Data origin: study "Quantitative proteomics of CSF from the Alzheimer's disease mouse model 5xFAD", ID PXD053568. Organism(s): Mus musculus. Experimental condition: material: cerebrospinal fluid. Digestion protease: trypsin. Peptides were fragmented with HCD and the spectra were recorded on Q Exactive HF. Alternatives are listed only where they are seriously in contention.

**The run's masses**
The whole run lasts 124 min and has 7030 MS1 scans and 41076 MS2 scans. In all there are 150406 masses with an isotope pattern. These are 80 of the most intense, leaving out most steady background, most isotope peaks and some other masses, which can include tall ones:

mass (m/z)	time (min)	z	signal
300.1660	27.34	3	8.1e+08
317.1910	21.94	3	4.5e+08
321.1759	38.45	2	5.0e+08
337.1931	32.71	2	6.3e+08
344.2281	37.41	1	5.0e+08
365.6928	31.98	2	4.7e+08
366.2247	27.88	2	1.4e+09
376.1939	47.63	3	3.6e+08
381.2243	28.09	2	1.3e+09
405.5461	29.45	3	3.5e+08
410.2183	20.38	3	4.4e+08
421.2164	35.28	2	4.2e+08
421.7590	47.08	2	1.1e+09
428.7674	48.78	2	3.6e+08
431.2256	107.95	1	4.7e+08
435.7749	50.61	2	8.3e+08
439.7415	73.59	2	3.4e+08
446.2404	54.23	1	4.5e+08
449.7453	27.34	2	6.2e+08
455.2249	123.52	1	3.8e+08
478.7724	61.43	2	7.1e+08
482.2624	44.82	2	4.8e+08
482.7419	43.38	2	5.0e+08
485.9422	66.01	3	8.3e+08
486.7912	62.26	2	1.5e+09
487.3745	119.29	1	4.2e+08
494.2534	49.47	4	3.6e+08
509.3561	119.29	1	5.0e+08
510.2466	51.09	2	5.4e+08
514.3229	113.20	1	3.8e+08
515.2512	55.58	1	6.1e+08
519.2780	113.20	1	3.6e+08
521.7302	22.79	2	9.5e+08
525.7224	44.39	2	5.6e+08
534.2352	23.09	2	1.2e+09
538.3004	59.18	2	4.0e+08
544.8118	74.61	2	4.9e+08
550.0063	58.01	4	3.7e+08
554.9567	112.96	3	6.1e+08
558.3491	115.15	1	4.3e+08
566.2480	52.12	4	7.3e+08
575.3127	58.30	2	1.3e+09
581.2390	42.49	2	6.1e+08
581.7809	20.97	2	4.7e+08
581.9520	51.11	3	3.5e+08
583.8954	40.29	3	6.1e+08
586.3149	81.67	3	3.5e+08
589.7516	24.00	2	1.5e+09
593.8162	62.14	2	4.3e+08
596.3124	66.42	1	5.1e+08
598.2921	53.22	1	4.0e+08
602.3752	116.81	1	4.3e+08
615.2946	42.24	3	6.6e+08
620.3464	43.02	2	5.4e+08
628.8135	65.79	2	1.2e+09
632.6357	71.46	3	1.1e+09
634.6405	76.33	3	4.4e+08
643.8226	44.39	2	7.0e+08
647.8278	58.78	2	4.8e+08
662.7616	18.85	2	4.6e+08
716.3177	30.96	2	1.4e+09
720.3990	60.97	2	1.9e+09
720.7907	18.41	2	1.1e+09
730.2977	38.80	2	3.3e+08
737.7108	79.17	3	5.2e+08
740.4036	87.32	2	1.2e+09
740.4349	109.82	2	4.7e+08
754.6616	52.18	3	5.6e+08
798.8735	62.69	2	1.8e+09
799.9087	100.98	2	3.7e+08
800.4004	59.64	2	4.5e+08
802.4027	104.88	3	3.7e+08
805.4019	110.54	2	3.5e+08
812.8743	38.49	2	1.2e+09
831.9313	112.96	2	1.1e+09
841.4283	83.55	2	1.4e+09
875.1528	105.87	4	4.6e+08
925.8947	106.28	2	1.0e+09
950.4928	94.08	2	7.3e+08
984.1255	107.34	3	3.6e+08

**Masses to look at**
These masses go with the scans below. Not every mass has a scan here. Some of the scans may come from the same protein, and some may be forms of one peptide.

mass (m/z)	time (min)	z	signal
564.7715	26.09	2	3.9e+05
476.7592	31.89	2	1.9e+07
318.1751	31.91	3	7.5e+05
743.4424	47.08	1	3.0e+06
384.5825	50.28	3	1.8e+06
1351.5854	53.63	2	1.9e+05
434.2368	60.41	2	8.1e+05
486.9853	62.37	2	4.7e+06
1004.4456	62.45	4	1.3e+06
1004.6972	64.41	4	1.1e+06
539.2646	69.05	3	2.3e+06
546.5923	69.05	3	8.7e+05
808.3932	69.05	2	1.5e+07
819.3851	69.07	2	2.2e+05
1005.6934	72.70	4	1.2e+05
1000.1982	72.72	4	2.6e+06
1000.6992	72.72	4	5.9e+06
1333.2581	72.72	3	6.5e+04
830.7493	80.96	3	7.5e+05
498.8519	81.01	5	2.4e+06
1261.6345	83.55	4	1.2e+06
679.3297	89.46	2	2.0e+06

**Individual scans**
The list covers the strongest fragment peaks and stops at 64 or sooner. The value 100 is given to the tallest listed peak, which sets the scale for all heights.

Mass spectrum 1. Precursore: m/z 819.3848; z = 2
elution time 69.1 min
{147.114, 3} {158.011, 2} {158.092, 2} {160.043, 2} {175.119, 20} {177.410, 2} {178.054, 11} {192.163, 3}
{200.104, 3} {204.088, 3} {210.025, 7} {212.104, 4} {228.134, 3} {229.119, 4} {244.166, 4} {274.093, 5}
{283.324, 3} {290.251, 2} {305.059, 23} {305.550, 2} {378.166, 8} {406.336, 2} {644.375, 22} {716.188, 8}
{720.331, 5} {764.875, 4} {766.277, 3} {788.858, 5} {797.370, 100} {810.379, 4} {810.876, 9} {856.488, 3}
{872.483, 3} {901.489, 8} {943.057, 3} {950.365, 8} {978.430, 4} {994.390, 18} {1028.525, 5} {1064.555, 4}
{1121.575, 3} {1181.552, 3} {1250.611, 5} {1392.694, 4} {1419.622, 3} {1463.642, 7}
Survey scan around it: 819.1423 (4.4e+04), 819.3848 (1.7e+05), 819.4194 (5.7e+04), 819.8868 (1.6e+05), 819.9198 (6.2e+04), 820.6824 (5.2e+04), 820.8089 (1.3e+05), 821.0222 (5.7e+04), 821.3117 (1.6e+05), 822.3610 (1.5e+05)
Shortlist: none found

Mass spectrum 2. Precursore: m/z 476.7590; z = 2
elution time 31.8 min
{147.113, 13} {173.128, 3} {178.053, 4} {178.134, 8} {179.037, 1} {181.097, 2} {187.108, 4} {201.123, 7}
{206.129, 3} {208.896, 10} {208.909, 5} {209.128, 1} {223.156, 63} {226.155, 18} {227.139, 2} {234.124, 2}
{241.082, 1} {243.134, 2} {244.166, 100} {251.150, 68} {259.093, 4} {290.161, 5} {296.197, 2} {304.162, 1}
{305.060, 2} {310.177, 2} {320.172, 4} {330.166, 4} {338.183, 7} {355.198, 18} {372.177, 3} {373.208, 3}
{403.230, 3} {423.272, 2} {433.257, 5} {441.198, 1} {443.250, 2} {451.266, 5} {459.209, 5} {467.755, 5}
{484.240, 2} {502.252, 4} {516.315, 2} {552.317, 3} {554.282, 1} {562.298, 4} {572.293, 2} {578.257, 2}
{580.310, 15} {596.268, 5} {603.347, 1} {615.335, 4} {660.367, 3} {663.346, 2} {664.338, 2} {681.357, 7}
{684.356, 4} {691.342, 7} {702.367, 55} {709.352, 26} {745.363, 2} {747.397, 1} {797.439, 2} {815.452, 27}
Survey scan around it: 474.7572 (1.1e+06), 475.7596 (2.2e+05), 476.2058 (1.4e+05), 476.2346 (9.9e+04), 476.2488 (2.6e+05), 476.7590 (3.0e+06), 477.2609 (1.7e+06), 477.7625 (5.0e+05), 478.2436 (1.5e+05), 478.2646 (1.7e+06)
Shortlist: {"HLSLEEPK": 0.99}
Protein: Insulin-like growth factor-binding protein 2 (Igfbp2, P47877)
Fragment matches: 147.11: y1; 173.13: int(LS-CO); 201.12: int(LS); 223.16: a2; 226.16: y2-H2O; 227.14: y2-NH3; 241.08: int(EE-H2O); 243.13: int(LE); 244.17: y2; 251.15: b2; 259.09: int(EE); 320.17: b3-H2O; 330.17: int(SLE); 338.18: b3; 355.20: y3-H2O; 372.18: int(LEE); 373.21: y3; 423.27: a4; 433.26: b4-H2O; 443.25: int(LSLE); 451.27: b4; 459.21: int(SLEE); 467.76: parent-H2O^2; 484.24: y4-H2O; 502.25: y4; 552.32: a5; 562.30: b5-H2O; 580.31: b5; 615.34: y5; 681.36: a6; 684.36: y6-H2O; 691.34: b6-H2O; 702.37: y6; 709.35: b6; 797.44: y7-H2O; 815.45: y7

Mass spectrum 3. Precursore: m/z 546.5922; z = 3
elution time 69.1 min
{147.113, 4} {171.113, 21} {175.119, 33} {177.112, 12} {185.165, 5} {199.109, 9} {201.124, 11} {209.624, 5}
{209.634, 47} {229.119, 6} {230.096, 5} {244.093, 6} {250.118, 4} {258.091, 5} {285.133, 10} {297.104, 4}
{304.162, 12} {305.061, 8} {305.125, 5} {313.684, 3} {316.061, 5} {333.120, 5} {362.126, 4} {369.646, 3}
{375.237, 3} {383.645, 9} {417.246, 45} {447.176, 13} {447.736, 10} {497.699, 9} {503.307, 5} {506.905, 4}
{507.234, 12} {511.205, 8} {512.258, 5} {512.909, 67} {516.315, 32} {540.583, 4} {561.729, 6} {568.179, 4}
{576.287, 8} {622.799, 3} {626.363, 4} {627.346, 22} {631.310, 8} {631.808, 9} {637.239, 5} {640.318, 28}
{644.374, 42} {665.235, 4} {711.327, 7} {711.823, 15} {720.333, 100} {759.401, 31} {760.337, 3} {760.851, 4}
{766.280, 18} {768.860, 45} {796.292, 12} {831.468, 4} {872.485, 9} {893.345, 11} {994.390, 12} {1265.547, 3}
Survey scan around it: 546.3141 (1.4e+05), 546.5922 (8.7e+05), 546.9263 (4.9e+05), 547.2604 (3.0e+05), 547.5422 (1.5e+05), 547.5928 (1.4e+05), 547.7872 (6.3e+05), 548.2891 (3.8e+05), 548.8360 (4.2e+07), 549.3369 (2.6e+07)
Shortlist: {"TPC[Carbamidomethyl]QQELDQVLER with a sodium ion in place of a proton (+21.982 Da); the site is not settled": 0.90}
Protein: Insulin-like growth factor-binding protein 2 (Igfbp2, P47877)
Fragment matches: 171.11: a2; 175.12: y1; 199.11: b2; 201.12: int(LD-CO); 229.12: int(LD); 230.10: int(PC[Carbamidomethyl]-CO); 244.09: int(DQ); 258.09: int(PC[Carbamidomethyl]); 304.16: y2; 313.68: y5-H2O^2; 417.25: y3; 512.26: y8^2; 512.91: y12^3; 516.32: y4; 540.58: parent-H2O^3; 568.18: int(C[Carbamidomethyl]QQE[Cation:Na]); 576.29: y9^2; 626.36: y5-H2O; 627.35: y5-NH3; 631.31: y10-H2O^2; 631.81: y10-NH3^2; 640.32: y10^2; 644.37: y5; 665.24: int(PC[Carbamidomethyl]QQE[Cation:Na]); 711.33: y11-H2O^2; 711.82: y11-NH3^2; 720.33: y11^2; 759.40: y6; 766.28: b6; 768.86: y12^2; 872.49: y7; 994.39: b8

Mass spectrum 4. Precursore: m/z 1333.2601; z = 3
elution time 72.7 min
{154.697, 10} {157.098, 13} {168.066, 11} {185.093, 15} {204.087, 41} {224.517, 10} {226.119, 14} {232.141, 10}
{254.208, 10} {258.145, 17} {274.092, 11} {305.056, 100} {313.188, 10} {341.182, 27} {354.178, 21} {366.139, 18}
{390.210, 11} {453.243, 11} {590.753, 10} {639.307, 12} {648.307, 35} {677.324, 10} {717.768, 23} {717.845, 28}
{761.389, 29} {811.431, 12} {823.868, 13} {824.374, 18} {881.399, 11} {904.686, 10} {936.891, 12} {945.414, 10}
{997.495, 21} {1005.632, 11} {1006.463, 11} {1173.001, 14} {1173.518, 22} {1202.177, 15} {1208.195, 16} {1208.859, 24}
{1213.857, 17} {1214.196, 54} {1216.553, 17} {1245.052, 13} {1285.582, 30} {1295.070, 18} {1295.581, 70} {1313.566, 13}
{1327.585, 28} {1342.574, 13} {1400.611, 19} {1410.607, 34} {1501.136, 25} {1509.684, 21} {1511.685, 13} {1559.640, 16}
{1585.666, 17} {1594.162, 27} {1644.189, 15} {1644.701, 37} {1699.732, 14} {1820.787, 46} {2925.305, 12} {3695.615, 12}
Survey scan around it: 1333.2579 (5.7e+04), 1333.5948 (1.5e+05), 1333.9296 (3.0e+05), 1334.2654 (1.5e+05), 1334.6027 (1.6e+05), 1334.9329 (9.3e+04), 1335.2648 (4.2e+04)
Shortlist: {"VGTTPQQVADSDDDHSEGGLVENHVDGTMNMLGGGSSAGR": 0.90}
Protein: Insulin-like growth factor-binding protein 2 (Igfbp2, P47877)
Fragment matches: 157.10: b2; 226.12: int(PQ); 232.14: y2; 258.15: b3; 341.18: b4-H2O; 354.18: int(PQQ); 390.21: y4; 453.24: int(PQQV); 639.31: int(PQQVAD); 648.31: y8; 761.39: y9; 811.43: b8; 823.87: y17^2; 824.37: y17^2 isotope; 936.89: y19-NH3^2; 945.41: y19^2; 997.50: b10; 1006.46: y11; 1216.55: y25^2; 1245.05: b24^2; 1285.58: b25-H2O^2; 1295.58: y14; 1327.59: parent-NH3^3; 1342.57: y27^2; 1410.61: y15; 1501.14: y30^2; 1509.68: y16; 1585.67: y32-NH3^2; 1594.16: y32^2; 3695.62: b37

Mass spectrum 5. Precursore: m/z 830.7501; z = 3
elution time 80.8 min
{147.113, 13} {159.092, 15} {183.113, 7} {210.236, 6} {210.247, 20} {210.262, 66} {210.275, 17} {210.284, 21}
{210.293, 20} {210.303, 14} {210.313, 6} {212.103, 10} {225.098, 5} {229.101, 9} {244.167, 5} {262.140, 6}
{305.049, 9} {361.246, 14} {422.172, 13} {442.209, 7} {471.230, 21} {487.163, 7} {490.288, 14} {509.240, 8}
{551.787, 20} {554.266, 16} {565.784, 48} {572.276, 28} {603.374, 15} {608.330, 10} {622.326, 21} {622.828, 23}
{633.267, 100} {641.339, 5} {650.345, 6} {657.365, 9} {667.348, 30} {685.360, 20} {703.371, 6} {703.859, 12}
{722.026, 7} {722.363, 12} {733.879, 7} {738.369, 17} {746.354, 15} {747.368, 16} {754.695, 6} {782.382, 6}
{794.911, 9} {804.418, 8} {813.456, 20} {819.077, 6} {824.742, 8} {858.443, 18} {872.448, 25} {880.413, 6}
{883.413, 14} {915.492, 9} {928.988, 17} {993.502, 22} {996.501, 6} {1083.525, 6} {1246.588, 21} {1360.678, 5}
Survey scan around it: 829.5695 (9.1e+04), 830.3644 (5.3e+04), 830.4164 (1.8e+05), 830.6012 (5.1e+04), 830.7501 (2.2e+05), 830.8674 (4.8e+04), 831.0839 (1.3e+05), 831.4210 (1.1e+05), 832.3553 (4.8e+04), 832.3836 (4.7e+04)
Shortlist: {"LPDDRGPLEHLYSLHIPNC[Carbamidomethyl]DK selected as M+1": 0.99}
Protein: Insulin-like growth factor-binding protein 2 (Igfbp2, P47877)
Fragment matches: 147.11: y1; 262.14: y2; 422.17: y3; 442.21: y7^2; 487.16: int(PNC[Carbamidomethyl]D); 565.78: b10^2; 622.33: b11^2; 622.83: b11^2 isotope; 633.27: y5; 703.86: b12^2; 722.03: y18^3; 722.36: y18^3 isotope; 738.37: b13-H2O^2; 746.35: y6; 747.37: b13^2; 794.91: b14-H2O^2; 824.74: parent-NH3^3; 872.45: b15^2; 883.41: y7; 928.99: b16^2; 993.50: b9; 996.50: y8; 1083.53: y9; 1246.59: y10

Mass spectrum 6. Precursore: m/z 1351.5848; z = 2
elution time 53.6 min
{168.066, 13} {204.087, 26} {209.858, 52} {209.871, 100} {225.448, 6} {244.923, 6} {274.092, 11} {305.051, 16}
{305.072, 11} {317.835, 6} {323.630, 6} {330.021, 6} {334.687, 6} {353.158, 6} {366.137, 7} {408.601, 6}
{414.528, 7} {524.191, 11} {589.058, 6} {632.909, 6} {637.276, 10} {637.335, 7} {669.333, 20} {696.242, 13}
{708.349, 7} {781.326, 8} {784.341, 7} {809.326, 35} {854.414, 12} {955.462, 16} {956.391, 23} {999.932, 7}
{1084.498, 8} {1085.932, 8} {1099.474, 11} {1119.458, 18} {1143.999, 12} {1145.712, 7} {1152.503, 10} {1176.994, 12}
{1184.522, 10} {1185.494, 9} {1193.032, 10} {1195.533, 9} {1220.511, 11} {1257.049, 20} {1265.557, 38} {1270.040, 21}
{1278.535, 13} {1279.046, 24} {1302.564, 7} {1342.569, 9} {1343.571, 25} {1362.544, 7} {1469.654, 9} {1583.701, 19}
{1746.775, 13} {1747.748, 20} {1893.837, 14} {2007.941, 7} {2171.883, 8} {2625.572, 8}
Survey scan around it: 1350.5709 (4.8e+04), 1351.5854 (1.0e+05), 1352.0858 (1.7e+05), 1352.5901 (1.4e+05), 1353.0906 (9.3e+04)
Shortlist: {"GDPEC[Carbamidomethyl]HLFYNEQQETGGAHAQSVQ": 0.99}
Protein: Insulin-like growth factor-binding protein 2 (Igfbp2, P47877)
Fragment matches: 524.19: int(PEC[Carbamidomethyl]H); 637.28: int(PEC[Carbamidomethyl]HL); 669.33: y6; 696.24: b6; 781.33: a7; 784.34: int(PEC[Carbamidomethyl]HLF); 809.33: b7; 854.41: y9; 955.46: y10; 956.39: b8; 1084.50: y11; 1085.93: b19^2; 1119.46: b9; 1144.00: y20-NH3^2; 1152.50: y20^2; 1176.99: b21-NH3^2; 1185.49: b21^2; 1195.53: y12-NH3; 1220.51: b22-NH3^2; 1257.05: y22-NH3^2; 1265.56: y22^2; 1270.04: b23-NH3^2; 1278.54: b23^2; 1279.05: b23^2 isotope; 1342.57: parent-H2O^2; 1362.54: b11; 1469.65: y14; 1583.70: y15; 1746.78: y16; 1893.84: y17

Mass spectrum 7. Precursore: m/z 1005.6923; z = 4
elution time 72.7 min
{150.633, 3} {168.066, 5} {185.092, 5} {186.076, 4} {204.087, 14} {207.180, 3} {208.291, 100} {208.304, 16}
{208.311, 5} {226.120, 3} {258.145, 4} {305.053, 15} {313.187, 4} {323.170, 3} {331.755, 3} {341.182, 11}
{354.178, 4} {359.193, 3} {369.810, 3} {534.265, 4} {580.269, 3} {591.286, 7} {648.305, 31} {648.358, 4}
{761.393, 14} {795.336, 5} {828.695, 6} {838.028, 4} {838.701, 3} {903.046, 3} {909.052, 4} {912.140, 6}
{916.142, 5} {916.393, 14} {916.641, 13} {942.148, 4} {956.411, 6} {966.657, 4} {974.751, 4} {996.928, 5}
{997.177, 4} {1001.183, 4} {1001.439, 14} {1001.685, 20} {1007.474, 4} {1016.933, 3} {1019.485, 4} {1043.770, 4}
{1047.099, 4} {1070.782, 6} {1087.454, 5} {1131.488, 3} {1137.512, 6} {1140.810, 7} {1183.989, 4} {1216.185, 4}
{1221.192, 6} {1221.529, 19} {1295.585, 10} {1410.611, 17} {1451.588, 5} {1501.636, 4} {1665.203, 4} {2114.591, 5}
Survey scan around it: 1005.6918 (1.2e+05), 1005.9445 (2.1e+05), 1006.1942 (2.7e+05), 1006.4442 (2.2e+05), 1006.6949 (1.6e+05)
Shortlist: {"VGTTPQQVADSDDDHSEGGLVENHVDGTMNMLGGGSSAGR with a sodium ion in place of a proton (+21.982 Da); the site is not settled": 0.40, "another sequence or form": 0.60}
Protein: Insulin-like growth factor-binding protein 2 (Igfbp2, P47877), if the peptide is right
Fragment matches: 258.15: b3; 341.18: b4-H2O; 354.18: int(PQQ); 359.19: b4; 534.27: y6; 591.29: y7; 648.31: y8; 761.39: y9; 909.05: b26^3; 1001.18: parent-H2O^4; 1001.44: parent-NH3^4; 1001.69: parent-NH3^4 isotope; 1019.49: b10; 1137.51: y12; 1221.19: y36^3; 1221.53: b12; 1295.59: y14; 1410.61: y15; 1451.59: b14

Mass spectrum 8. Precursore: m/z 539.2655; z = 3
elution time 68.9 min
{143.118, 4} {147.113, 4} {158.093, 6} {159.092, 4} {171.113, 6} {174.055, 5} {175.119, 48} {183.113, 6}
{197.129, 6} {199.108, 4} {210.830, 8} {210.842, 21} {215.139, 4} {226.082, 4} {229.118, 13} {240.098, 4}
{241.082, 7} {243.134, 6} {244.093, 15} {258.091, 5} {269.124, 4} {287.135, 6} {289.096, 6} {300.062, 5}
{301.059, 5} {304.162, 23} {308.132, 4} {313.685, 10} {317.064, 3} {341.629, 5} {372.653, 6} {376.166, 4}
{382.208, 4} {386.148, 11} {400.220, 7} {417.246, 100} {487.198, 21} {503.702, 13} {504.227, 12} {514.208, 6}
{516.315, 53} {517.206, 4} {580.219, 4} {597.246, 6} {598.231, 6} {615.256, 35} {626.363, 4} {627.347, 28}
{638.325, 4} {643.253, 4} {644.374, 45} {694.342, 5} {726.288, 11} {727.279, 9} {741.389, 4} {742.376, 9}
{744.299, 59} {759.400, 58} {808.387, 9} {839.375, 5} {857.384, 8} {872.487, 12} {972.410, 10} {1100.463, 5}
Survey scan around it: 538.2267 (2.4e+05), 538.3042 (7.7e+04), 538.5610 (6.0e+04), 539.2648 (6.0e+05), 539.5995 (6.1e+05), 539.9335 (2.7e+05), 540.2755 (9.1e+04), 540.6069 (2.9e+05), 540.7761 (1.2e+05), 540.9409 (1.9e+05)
Against scan 3, the neutral mass is about 21.98 Da lighter. The peaks in common include scan 3's b2, y1, y2, y3, y4, y5, y6 and y7. Shifted by that mass: that scan's b6 to 744.30, b8 to 972.41.
Shortlist: {"TPC[Carbamidomethyl]QQELDQVLER": 0.95}
Protein: Insulin-like growth factor-binding protein 2 (Igfbp2, P47877)
Fragment matches: 158.09: y1-NH3; 171.11: a2; 175.12: y1; 199.11: b2; 215.14: int(EL-CO); 229.12: int(LD); 243.13: int(EL); 244.09: int(DQ); 258.09: int(PC[Carbamidomethyl]); 287.14: y2-NH3; 289.10: int(C[Carbamidomethyl]Q); 304.16: y2; 313.69: y5-H2O^2; 386.15: int(PC[Carbamidomethyl]Q); 400.22: y3-NH3; 417.25: y3; 487.20: b4; 514.21: int(PC[Carbamidomethyl]QQ); 516.32: y4; 597.25: b5-H2O; 598.23: b5-NH3; 615.26: b5; 626.36: y5-H2O; 627.35: y5-NH3; 643.25: int(PC[Carbamidomethyl]QQE); 644.37: y5; 726.29: b6-H2O; 727.28: b6-NH3; 741.39: y6-H2O; 742.38: y6-NH3; 744.30: b6; 759.40: y6; 808.39: parent^2; 839.38: b7-H2O; 857.38: b7; 872.49: y7; 972.41: b8; 1100.46: b9

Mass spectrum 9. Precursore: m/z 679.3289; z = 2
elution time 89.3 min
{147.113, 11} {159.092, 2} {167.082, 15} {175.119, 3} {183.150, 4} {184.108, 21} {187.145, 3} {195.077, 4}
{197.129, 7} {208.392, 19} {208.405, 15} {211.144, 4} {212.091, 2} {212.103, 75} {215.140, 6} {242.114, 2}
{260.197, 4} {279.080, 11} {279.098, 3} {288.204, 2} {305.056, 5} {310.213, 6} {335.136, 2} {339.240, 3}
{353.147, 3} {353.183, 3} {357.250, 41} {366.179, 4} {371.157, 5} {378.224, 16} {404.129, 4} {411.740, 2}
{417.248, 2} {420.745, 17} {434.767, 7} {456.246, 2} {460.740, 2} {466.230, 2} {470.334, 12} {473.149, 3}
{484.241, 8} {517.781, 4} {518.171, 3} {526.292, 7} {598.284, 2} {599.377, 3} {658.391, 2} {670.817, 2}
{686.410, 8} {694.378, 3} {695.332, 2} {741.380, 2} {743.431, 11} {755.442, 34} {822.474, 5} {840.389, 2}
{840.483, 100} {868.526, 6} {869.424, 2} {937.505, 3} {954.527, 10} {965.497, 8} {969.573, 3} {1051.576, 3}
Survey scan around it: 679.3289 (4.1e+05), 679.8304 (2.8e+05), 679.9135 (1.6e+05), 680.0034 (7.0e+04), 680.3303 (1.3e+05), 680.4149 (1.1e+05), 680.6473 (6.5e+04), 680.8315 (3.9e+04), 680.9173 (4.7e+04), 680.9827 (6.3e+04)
Shortlist: {"C[Pyro-carbamidomethyl]YPNPGSELPLK": 0.75, "another sequence or form": 0.25}
Protein: Insulin-like growth factor-binding protein 2 (Igfbp2, P47877), if the peptide is right
Fragment matches: 147.11: y1; 183.15: int(LP-CO); 184.11: int(PN-CO); 211.14: int(LP); 212.10: int(PN); 242.11: int(PGS); 260.20: y2; 279.08: a2; 339.24: y3-H2O; 357.25: y3; 366.18: int(PNPG); 371.16: int(PGSE); 404.13: b3; 411.74: y8-H2O^2; 420.75: y8^2; 470.33: y4; 484.24: int(PGSEL); 517.78: y10-NH3^2; 518.17: b4; 526.29: y10^2; 599.38: y5; 670.82: parent-NH3^2; 686.41: y6; 743.43: y7; 822.47: y8-H2O; 840.48: y8; 937.51: y9-NH3; 954.53: y9; 1051.58: y10

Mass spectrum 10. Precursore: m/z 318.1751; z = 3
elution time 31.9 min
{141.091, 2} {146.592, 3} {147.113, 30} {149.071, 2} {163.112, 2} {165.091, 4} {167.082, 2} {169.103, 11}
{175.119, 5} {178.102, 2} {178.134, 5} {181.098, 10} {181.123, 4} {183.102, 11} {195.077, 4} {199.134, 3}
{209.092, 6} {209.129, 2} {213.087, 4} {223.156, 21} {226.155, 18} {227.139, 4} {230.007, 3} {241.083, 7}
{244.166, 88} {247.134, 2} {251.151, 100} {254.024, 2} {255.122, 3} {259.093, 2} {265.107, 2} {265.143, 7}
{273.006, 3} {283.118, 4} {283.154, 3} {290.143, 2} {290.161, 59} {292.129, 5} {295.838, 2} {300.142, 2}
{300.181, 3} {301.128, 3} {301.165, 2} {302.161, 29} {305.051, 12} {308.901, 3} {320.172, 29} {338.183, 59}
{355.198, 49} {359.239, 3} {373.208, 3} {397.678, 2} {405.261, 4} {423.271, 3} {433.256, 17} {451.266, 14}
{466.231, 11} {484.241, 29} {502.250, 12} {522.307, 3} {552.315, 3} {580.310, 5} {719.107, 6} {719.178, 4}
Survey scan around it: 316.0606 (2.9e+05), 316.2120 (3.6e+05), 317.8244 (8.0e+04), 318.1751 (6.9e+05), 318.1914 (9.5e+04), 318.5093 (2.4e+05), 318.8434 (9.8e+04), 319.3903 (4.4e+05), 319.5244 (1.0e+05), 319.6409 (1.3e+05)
The same neutral mass as scan 2, at another charge and at about the same time. Recurring here: that scan's b2, b3, b4, b5, y1, y2, y3 and y4.
Shortlist: {"HLSLEEPK": 0.99}
Protein: Insulin-like growth factor-binding protein 2 (Igfbp2, P47877)
Fragment matches: 147.11: y1; 178.10: y3-H2O^2; 223.16: a2; 226.16: y2-H2O; 227.14: y2-NH3; 241.08: int(EE-H2O); 244.17: y2; 251.15: b2; 259.09: int(EE); 320.17: b3-H2O; 338.18: b3; 355.20: y3-H2O; 373.21: y3; 423.27: a4; 433.26: b4-H2O; 451.27: b4; 484.24: y4-H2O; 502.25: y4; 552.32: a5; 580.31: b5

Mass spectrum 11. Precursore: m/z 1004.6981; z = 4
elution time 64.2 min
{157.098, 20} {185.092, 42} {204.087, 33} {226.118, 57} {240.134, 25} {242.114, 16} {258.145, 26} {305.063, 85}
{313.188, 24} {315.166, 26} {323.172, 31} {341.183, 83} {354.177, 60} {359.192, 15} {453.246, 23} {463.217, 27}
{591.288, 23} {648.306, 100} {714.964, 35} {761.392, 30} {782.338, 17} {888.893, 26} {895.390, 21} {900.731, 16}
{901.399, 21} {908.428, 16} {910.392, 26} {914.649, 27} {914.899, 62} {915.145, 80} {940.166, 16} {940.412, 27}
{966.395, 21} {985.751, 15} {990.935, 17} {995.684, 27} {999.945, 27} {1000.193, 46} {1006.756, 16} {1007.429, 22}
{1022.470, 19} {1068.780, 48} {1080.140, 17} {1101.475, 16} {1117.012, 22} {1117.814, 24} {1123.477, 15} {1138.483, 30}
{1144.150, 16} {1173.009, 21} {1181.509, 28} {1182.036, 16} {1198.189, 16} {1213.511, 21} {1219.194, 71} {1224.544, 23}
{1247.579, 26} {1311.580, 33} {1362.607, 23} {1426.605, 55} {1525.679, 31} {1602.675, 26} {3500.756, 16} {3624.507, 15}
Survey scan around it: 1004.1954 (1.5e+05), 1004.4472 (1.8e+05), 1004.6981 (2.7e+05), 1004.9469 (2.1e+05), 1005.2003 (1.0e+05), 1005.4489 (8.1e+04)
Shortlist: {"VGTTPQQVADSDDDHSEGGLVENHVDGTMNM[Oxidation]LGGGSSAGR selected as M+2": 0.90}
Protein: Insulin-like growth factor-binding protein 2 (Igfbp2, P47877)
Fragment matches: 157.10: b2; 240.13: b3-H2O; 258.15: b3; 341.18: b4-H2O; 354.18: int(PQQ); 359.19: b4; 453.25: int(PQQV); 591.29: y7; 648.31: y8; 761.39: y9; 888.89: y18^2; 900.73: y27^3; 908.43: y10; 999.95: parent-NH3^4; 1000.19: parent-NH3^4 isotope; 1022.47: y11; 1101.48: y33^3; 1144.15: y34^3; 1219.19: y36^3; 1224.54: y25^2; 1247.58: y14-CH4SO; 1311.58: y14; 1362.61: y15-CH4SO; 1426.61: y15; 1525.68: y16

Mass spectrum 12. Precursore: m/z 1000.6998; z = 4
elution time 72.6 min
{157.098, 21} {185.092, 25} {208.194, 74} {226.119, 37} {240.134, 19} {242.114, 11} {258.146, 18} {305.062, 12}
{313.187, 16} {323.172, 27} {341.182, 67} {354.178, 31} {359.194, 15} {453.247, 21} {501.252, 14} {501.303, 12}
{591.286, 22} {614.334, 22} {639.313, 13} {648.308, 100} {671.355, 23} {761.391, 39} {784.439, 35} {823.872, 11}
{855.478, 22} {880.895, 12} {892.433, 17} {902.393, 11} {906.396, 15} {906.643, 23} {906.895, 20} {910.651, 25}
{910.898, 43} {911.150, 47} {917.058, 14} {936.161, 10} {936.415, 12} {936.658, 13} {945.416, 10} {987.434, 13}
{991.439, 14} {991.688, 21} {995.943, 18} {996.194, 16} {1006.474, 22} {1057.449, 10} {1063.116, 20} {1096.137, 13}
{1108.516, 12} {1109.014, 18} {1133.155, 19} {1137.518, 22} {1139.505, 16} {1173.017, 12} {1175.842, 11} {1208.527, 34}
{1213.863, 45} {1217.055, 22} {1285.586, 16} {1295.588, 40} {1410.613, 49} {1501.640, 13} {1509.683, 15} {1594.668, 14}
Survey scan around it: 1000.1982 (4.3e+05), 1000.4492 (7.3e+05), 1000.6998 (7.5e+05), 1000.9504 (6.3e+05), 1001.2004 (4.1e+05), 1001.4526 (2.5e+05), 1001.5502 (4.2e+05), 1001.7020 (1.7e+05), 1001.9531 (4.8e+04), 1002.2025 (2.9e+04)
Shortlist: {"VGTTPQQVADSDDDHSEGGLVENHVDGTMNMLGGGSSAGR selected as M+2": 0.90}
Protein: Insulin-like growth factor-binding protein 2 (Igfbp2, P47877)
Fragment matches: 157.10: b2; 226.12: int(PQ); 240.13: b3-H2O; 258.15: b3; 341.18: b4-H2O; 354.18: int(PQQ); 359.19: b4; 453.25: int(PQQV); 591.29: y7; 639.31: int(PQQVAD); 648.31: y8; 761.39: y9; 823.87: y17^2; 880.90: y18^2; 892.43: y10; 936.42: y19-H2O^2; 945.42: y19^2; 995.94: parent-NH3^4; 996.19: parent-NH3^4 isotope; 1006.47: y11; 1063.12: y32^3; 1096.14: y33^3; 1108.52: y23^2; 1109.01: y23^2 isotope; 1137.52: y12; 1213.86: y36^3; 1285.59: b25-H2O^2; 1295.59: y14; 1410.61: y15; 1509.68: y16

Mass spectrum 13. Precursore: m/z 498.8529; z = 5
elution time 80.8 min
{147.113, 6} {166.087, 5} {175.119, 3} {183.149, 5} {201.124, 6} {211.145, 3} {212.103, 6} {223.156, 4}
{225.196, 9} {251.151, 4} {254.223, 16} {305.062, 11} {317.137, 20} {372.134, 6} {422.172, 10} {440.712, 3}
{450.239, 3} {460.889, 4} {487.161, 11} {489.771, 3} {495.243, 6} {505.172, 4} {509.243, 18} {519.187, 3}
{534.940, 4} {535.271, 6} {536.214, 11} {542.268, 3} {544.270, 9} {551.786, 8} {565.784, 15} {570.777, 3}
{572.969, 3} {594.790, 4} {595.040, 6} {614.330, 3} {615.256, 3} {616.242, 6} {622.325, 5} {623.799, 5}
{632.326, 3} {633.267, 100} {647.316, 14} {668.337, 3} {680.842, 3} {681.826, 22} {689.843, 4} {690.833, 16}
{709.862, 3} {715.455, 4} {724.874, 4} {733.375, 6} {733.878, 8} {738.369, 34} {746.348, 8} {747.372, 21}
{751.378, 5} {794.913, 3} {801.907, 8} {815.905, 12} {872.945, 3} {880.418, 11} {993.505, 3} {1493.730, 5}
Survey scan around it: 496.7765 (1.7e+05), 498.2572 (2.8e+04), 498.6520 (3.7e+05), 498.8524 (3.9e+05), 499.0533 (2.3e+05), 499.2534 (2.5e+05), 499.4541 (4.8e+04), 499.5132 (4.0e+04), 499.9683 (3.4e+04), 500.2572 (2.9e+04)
Shortlist: {"LPDDRGPLEHLYSLHIPNC[Carbamidomethyl]DK selected as M+1": 0.95}
Protein: Insulin-like growth factor-binding protein 2 (Igfbp2, P47877)
Fragment matches: 147.11: y1; 183.15: a2; 201.12: int(SL); 211.15: b2; 212.10: int(PN); 223.16: int(HL-CO); 251.15: int(HL); 317.14: y5^2; 372.13: int(PNC[Carbamidomethyl]); 422.17: y3; 487.16: int(PNC[Carbamidomethyl]D); 495.24: parent-NH3^5; 519.19: y4-NH3; 536.21: y4; 542.27: y9^2; 565.78: b10^2; 615.26: y5-H2O; 616.24: y5-NH3; 622.33: b11^2; 623.80: y10^2; 633.27: y5; 738.37: b13-H2O^2; 746.35: y6; 747.37: b13^2; 751.38: b7; 794.91: b14-H2O^2; 993.51: b9; 1493.73: b13

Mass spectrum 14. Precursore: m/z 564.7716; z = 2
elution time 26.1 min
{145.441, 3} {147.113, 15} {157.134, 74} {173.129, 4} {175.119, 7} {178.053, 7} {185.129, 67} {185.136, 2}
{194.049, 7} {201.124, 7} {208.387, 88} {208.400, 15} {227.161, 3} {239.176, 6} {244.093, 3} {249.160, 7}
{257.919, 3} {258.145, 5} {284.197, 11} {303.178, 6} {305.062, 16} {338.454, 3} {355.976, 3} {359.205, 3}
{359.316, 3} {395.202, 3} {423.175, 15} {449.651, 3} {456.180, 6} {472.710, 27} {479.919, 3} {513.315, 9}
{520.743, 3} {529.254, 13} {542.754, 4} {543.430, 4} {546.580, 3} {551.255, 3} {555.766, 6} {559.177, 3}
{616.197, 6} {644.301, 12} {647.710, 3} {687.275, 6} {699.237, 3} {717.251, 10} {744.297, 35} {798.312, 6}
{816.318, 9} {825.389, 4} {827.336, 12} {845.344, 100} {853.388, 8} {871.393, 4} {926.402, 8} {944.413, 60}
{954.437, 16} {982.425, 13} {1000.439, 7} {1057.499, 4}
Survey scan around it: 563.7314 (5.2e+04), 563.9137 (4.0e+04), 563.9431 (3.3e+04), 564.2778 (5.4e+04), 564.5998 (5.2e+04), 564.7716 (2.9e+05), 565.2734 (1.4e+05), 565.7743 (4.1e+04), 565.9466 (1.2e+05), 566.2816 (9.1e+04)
Shortlist: {"ALVTGAGTC[Carbamidomethyl]EK, carrying a sodium ion in place of a proton (+21.982 Da) at an undetermined site": 0.90}
Protein: Insulin-like growth factor-binding protein 2 (Igfbp2, P47877)
Fragment matches: 147.11: y1; 157.13: a2; 173.13: int(VT-CO); 185.13: b2; 201.12: int(VT); 258.15: int(VTG); 284.20: b3; 423.18: y8^2; 472.71: y9^2; 520.74: y10-NH3^2; 529.25: y10^2; 555.77: parent-H2O^2; 687.28: y6; 744.30: y7; 827.34: y8-H2O; 845.34: y8; 926.40: y9-H2O; 944.41: y9; 954.44: a10; 982.43: b10; 1057.50: y10

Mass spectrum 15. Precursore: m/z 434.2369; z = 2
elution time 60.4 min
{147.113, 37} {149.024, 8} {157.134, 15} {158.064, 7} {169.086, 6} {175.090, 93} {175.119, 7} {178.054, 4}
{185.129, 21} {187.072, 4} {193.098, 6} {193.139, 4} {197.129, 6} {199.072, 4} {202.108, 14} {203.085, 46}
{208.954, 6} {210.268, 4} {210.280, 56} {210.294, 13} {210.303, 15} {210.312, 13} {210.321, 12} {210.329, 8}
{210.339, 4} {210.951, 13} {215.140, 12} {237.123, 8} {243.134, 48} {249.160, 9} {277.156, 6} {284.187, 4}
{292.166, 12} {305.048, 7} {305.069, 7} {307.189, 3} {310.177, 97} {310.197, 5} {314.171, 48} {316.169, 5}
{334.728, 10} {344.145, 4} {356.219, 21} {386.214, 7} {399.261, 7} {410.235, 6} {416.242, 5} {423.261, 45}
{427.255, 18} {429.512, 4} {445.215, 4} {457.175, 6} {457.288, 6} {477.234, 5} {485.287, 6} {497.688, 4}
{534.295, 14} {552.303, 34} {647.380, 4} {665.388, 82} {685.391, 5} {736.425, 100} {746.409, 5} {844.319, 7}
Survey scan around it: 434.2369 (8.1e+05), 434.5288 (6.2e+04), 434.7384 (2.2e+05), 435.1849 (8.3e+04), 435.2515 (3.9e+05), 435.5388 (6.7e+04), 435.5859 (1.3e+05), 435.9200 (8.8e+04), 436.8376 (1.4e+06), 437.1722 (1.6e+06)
Shortlist: {"MALEIYK": 0.99}
Protein: C4b-binding protein (C4bpa, P08607)
Fragment matches: 147.11: y1; 157.13: int(AL-CO); 175.09: a2; 185.13: int(AL); 203.09: b2; 215.14: int(LE-CO); 243.13: int(LE); 249.16: int(IY-CO); 277.16: int(IY); 292.17: y2-H2O; 310.18: y2; 314.17: int(ALE); 316.17: b3; 356.22: int(LEI); 423.26: y3; 427.26: int(ALEI); 445.22: b4; 534.30: y4-H2O; 552.30: y4; 647.38: y5-H2O; 665.39: y5; 736.43: y6

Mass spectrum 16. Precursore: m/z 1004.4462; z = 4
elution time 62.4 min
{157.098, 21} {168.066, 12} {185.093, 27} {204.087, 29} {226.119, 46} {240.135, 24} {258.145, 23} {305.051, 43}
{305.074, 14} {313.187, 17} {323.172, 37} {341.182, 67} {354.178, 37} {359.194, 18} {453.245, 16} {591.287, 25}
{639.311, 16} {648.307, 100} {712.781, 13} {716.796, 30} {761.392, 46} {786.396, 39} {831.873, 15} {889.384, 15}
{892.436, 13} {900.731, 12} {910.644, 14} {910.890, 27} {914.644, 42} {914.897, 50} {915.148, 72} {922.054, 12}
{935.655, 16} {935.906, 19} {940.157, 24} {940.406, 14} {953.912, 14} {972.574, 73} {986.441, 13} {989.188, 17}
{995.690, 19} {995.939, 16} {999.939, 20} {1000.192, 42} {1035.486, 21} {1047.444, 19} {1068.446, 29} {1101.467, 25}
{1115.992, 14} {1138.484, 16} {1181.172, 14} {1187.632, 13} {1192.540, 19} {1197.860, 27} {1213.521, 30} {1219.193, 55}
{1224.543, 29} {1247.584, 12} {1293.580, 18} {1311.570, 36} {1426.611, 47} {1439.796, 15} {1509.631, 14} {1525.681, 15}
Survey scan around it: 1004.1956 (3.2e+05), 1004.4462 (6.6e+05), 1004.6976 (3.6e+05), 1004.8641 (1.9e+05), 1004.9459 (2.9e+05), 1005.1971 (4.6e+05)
Shortlist: {"VGTTPQQVADSDDDHSEGGLVENHVDGTM[Oxidation]NMLGGGSSAGR selected as M+1": 0.50, "VGTTPQQVADSDDDHSEGGLVEN[Deamidated]HVDGTM[Oxidation]NMLGGGSSAGR": 0.35, "VGTTPQQVADSDDDHSEGGLVENHVDGTMNM[Oxidation]LGGGSSAGR selected as M+1": 0.05}
Protein: Insulin-like growth factor-binding protein 2 (Igfbp2, P47877)
Fragment matches (best match): 157.10: b2; 240.14: b3-H2O; 258.15: b3; 341.18: b4-H2O; 354.18: int(PQQ); 359.19: b4; 453.25: int(PQQV); 591.29: y7; 639.31: int(PQQVAD); 648.31: y8; 761.39: y9; 831.87: y17^2; 892.44: y10; 900.73: y27^3; 999.94: parent-NH3^4; 1000.19: parent-NH3^4 isotope; 1068.45: y32^3; 1101.47: y33^3; 1219.19: y36^3; 1224.54: y25^2; 1247.58: y14-CH4SO; 1293.58: y14-H2O; 1311.57: y14; 1426.61: y15; 1525.68: y16

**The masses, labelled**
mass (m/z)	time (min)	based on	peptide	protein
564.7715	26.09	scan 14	ALVTGAGTC[Carbamidomethyl]EK and a sodium ion in place of a proton (+21.982 Da), position not fixed by the fragments	Igfbp2
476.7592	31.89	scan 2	HLSLEEPK	Igfbp2
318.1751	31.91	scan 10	HLSLEEPK	Igfbp2
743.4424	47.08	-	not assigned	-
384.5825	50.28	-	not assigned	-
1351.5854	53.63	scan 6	GDPEC[Carbamidomethyl]HLFYNEQQETGGAHAQSVQ	Igfbp2
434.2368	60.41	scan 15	MALEIYK	C4bpa
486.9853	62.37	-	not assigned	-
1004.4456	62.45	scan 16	VGTTPQQVADSDDDHSEGGLVENHVDGTM[Oxidation]NMLGGGSSAGR selected as M+1 (modification uncertain)	Igfbp2
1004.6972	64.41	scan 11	VGTTPQQVADSDDDHSEGGLVENHVDGTMNM[Oxidation]LGGGSSAGR selected as M+2	Igfbp2
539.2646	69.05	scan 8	TPC[Carbamidomethyl]QQELDQVLER	Igfbp2
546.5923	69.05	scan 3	TPC[Carbamidomethyl]QQELDQVLER, carrying a sodium ion in place of a proton (+21.982 Da) at an undetermined site	Igfbp2
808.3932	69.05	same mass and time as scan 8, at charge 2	TPC[Carbamidomethyl]QQELDQVLER	Igfbp2
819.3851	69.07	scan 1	not assigned	-
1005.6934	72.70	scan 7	VGTTPQQVADSDDDHSEGGLVENHVDGTMNMLGGGSSAGR with a sodium ion in place of a proton (+21.982 Da); the site is not settled (only a guess)	Igfbp2, if the peptide is right
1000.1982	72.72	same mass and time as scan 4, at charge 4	VGTTPQQVADSDDDHSEGGLVENHVDGTMNMLGGGSSAGR	Igfbp2
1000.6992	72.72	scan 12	VGTTPQQVADSDDDHSEGGLVENHVDGTMNMLGGGSSAGR selected as M+2	Igfbp2
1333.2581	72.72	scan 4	VGTTPQQVADSDDDHSEGGLVENHVDGTMNMLGGGSSAGR	Igfbp2
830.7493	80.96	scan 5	LPDDRGPLEHLYSLHIPNC[Carbamidomethyl]DK selected as M+1	Igfbp2
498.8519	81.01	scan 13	LPDDRGPLEHLYSLHIPNC[Carbamidomethyl]DK selected as M+1	Igfbp2
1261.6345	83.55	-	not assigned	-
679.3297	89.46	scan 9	C[Pyro-carbamidomethyl]YPNPGSELPLK (uncertain)	Igfbp2, if the peptide is right

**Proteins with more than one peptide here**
- Scans 2, 3, 4, 5, 6, 8, 10, 11, 12, 13, 14 and 16: 6 peptides of Insulin-like growth factor-binding protein 2 (Igfbp2, P47877). These scans cover residues 107-117, 120-159, 189-196, 205-217, 223-243 and 282-305 of its 305 residues. Scans 7 and 9 may belong here too.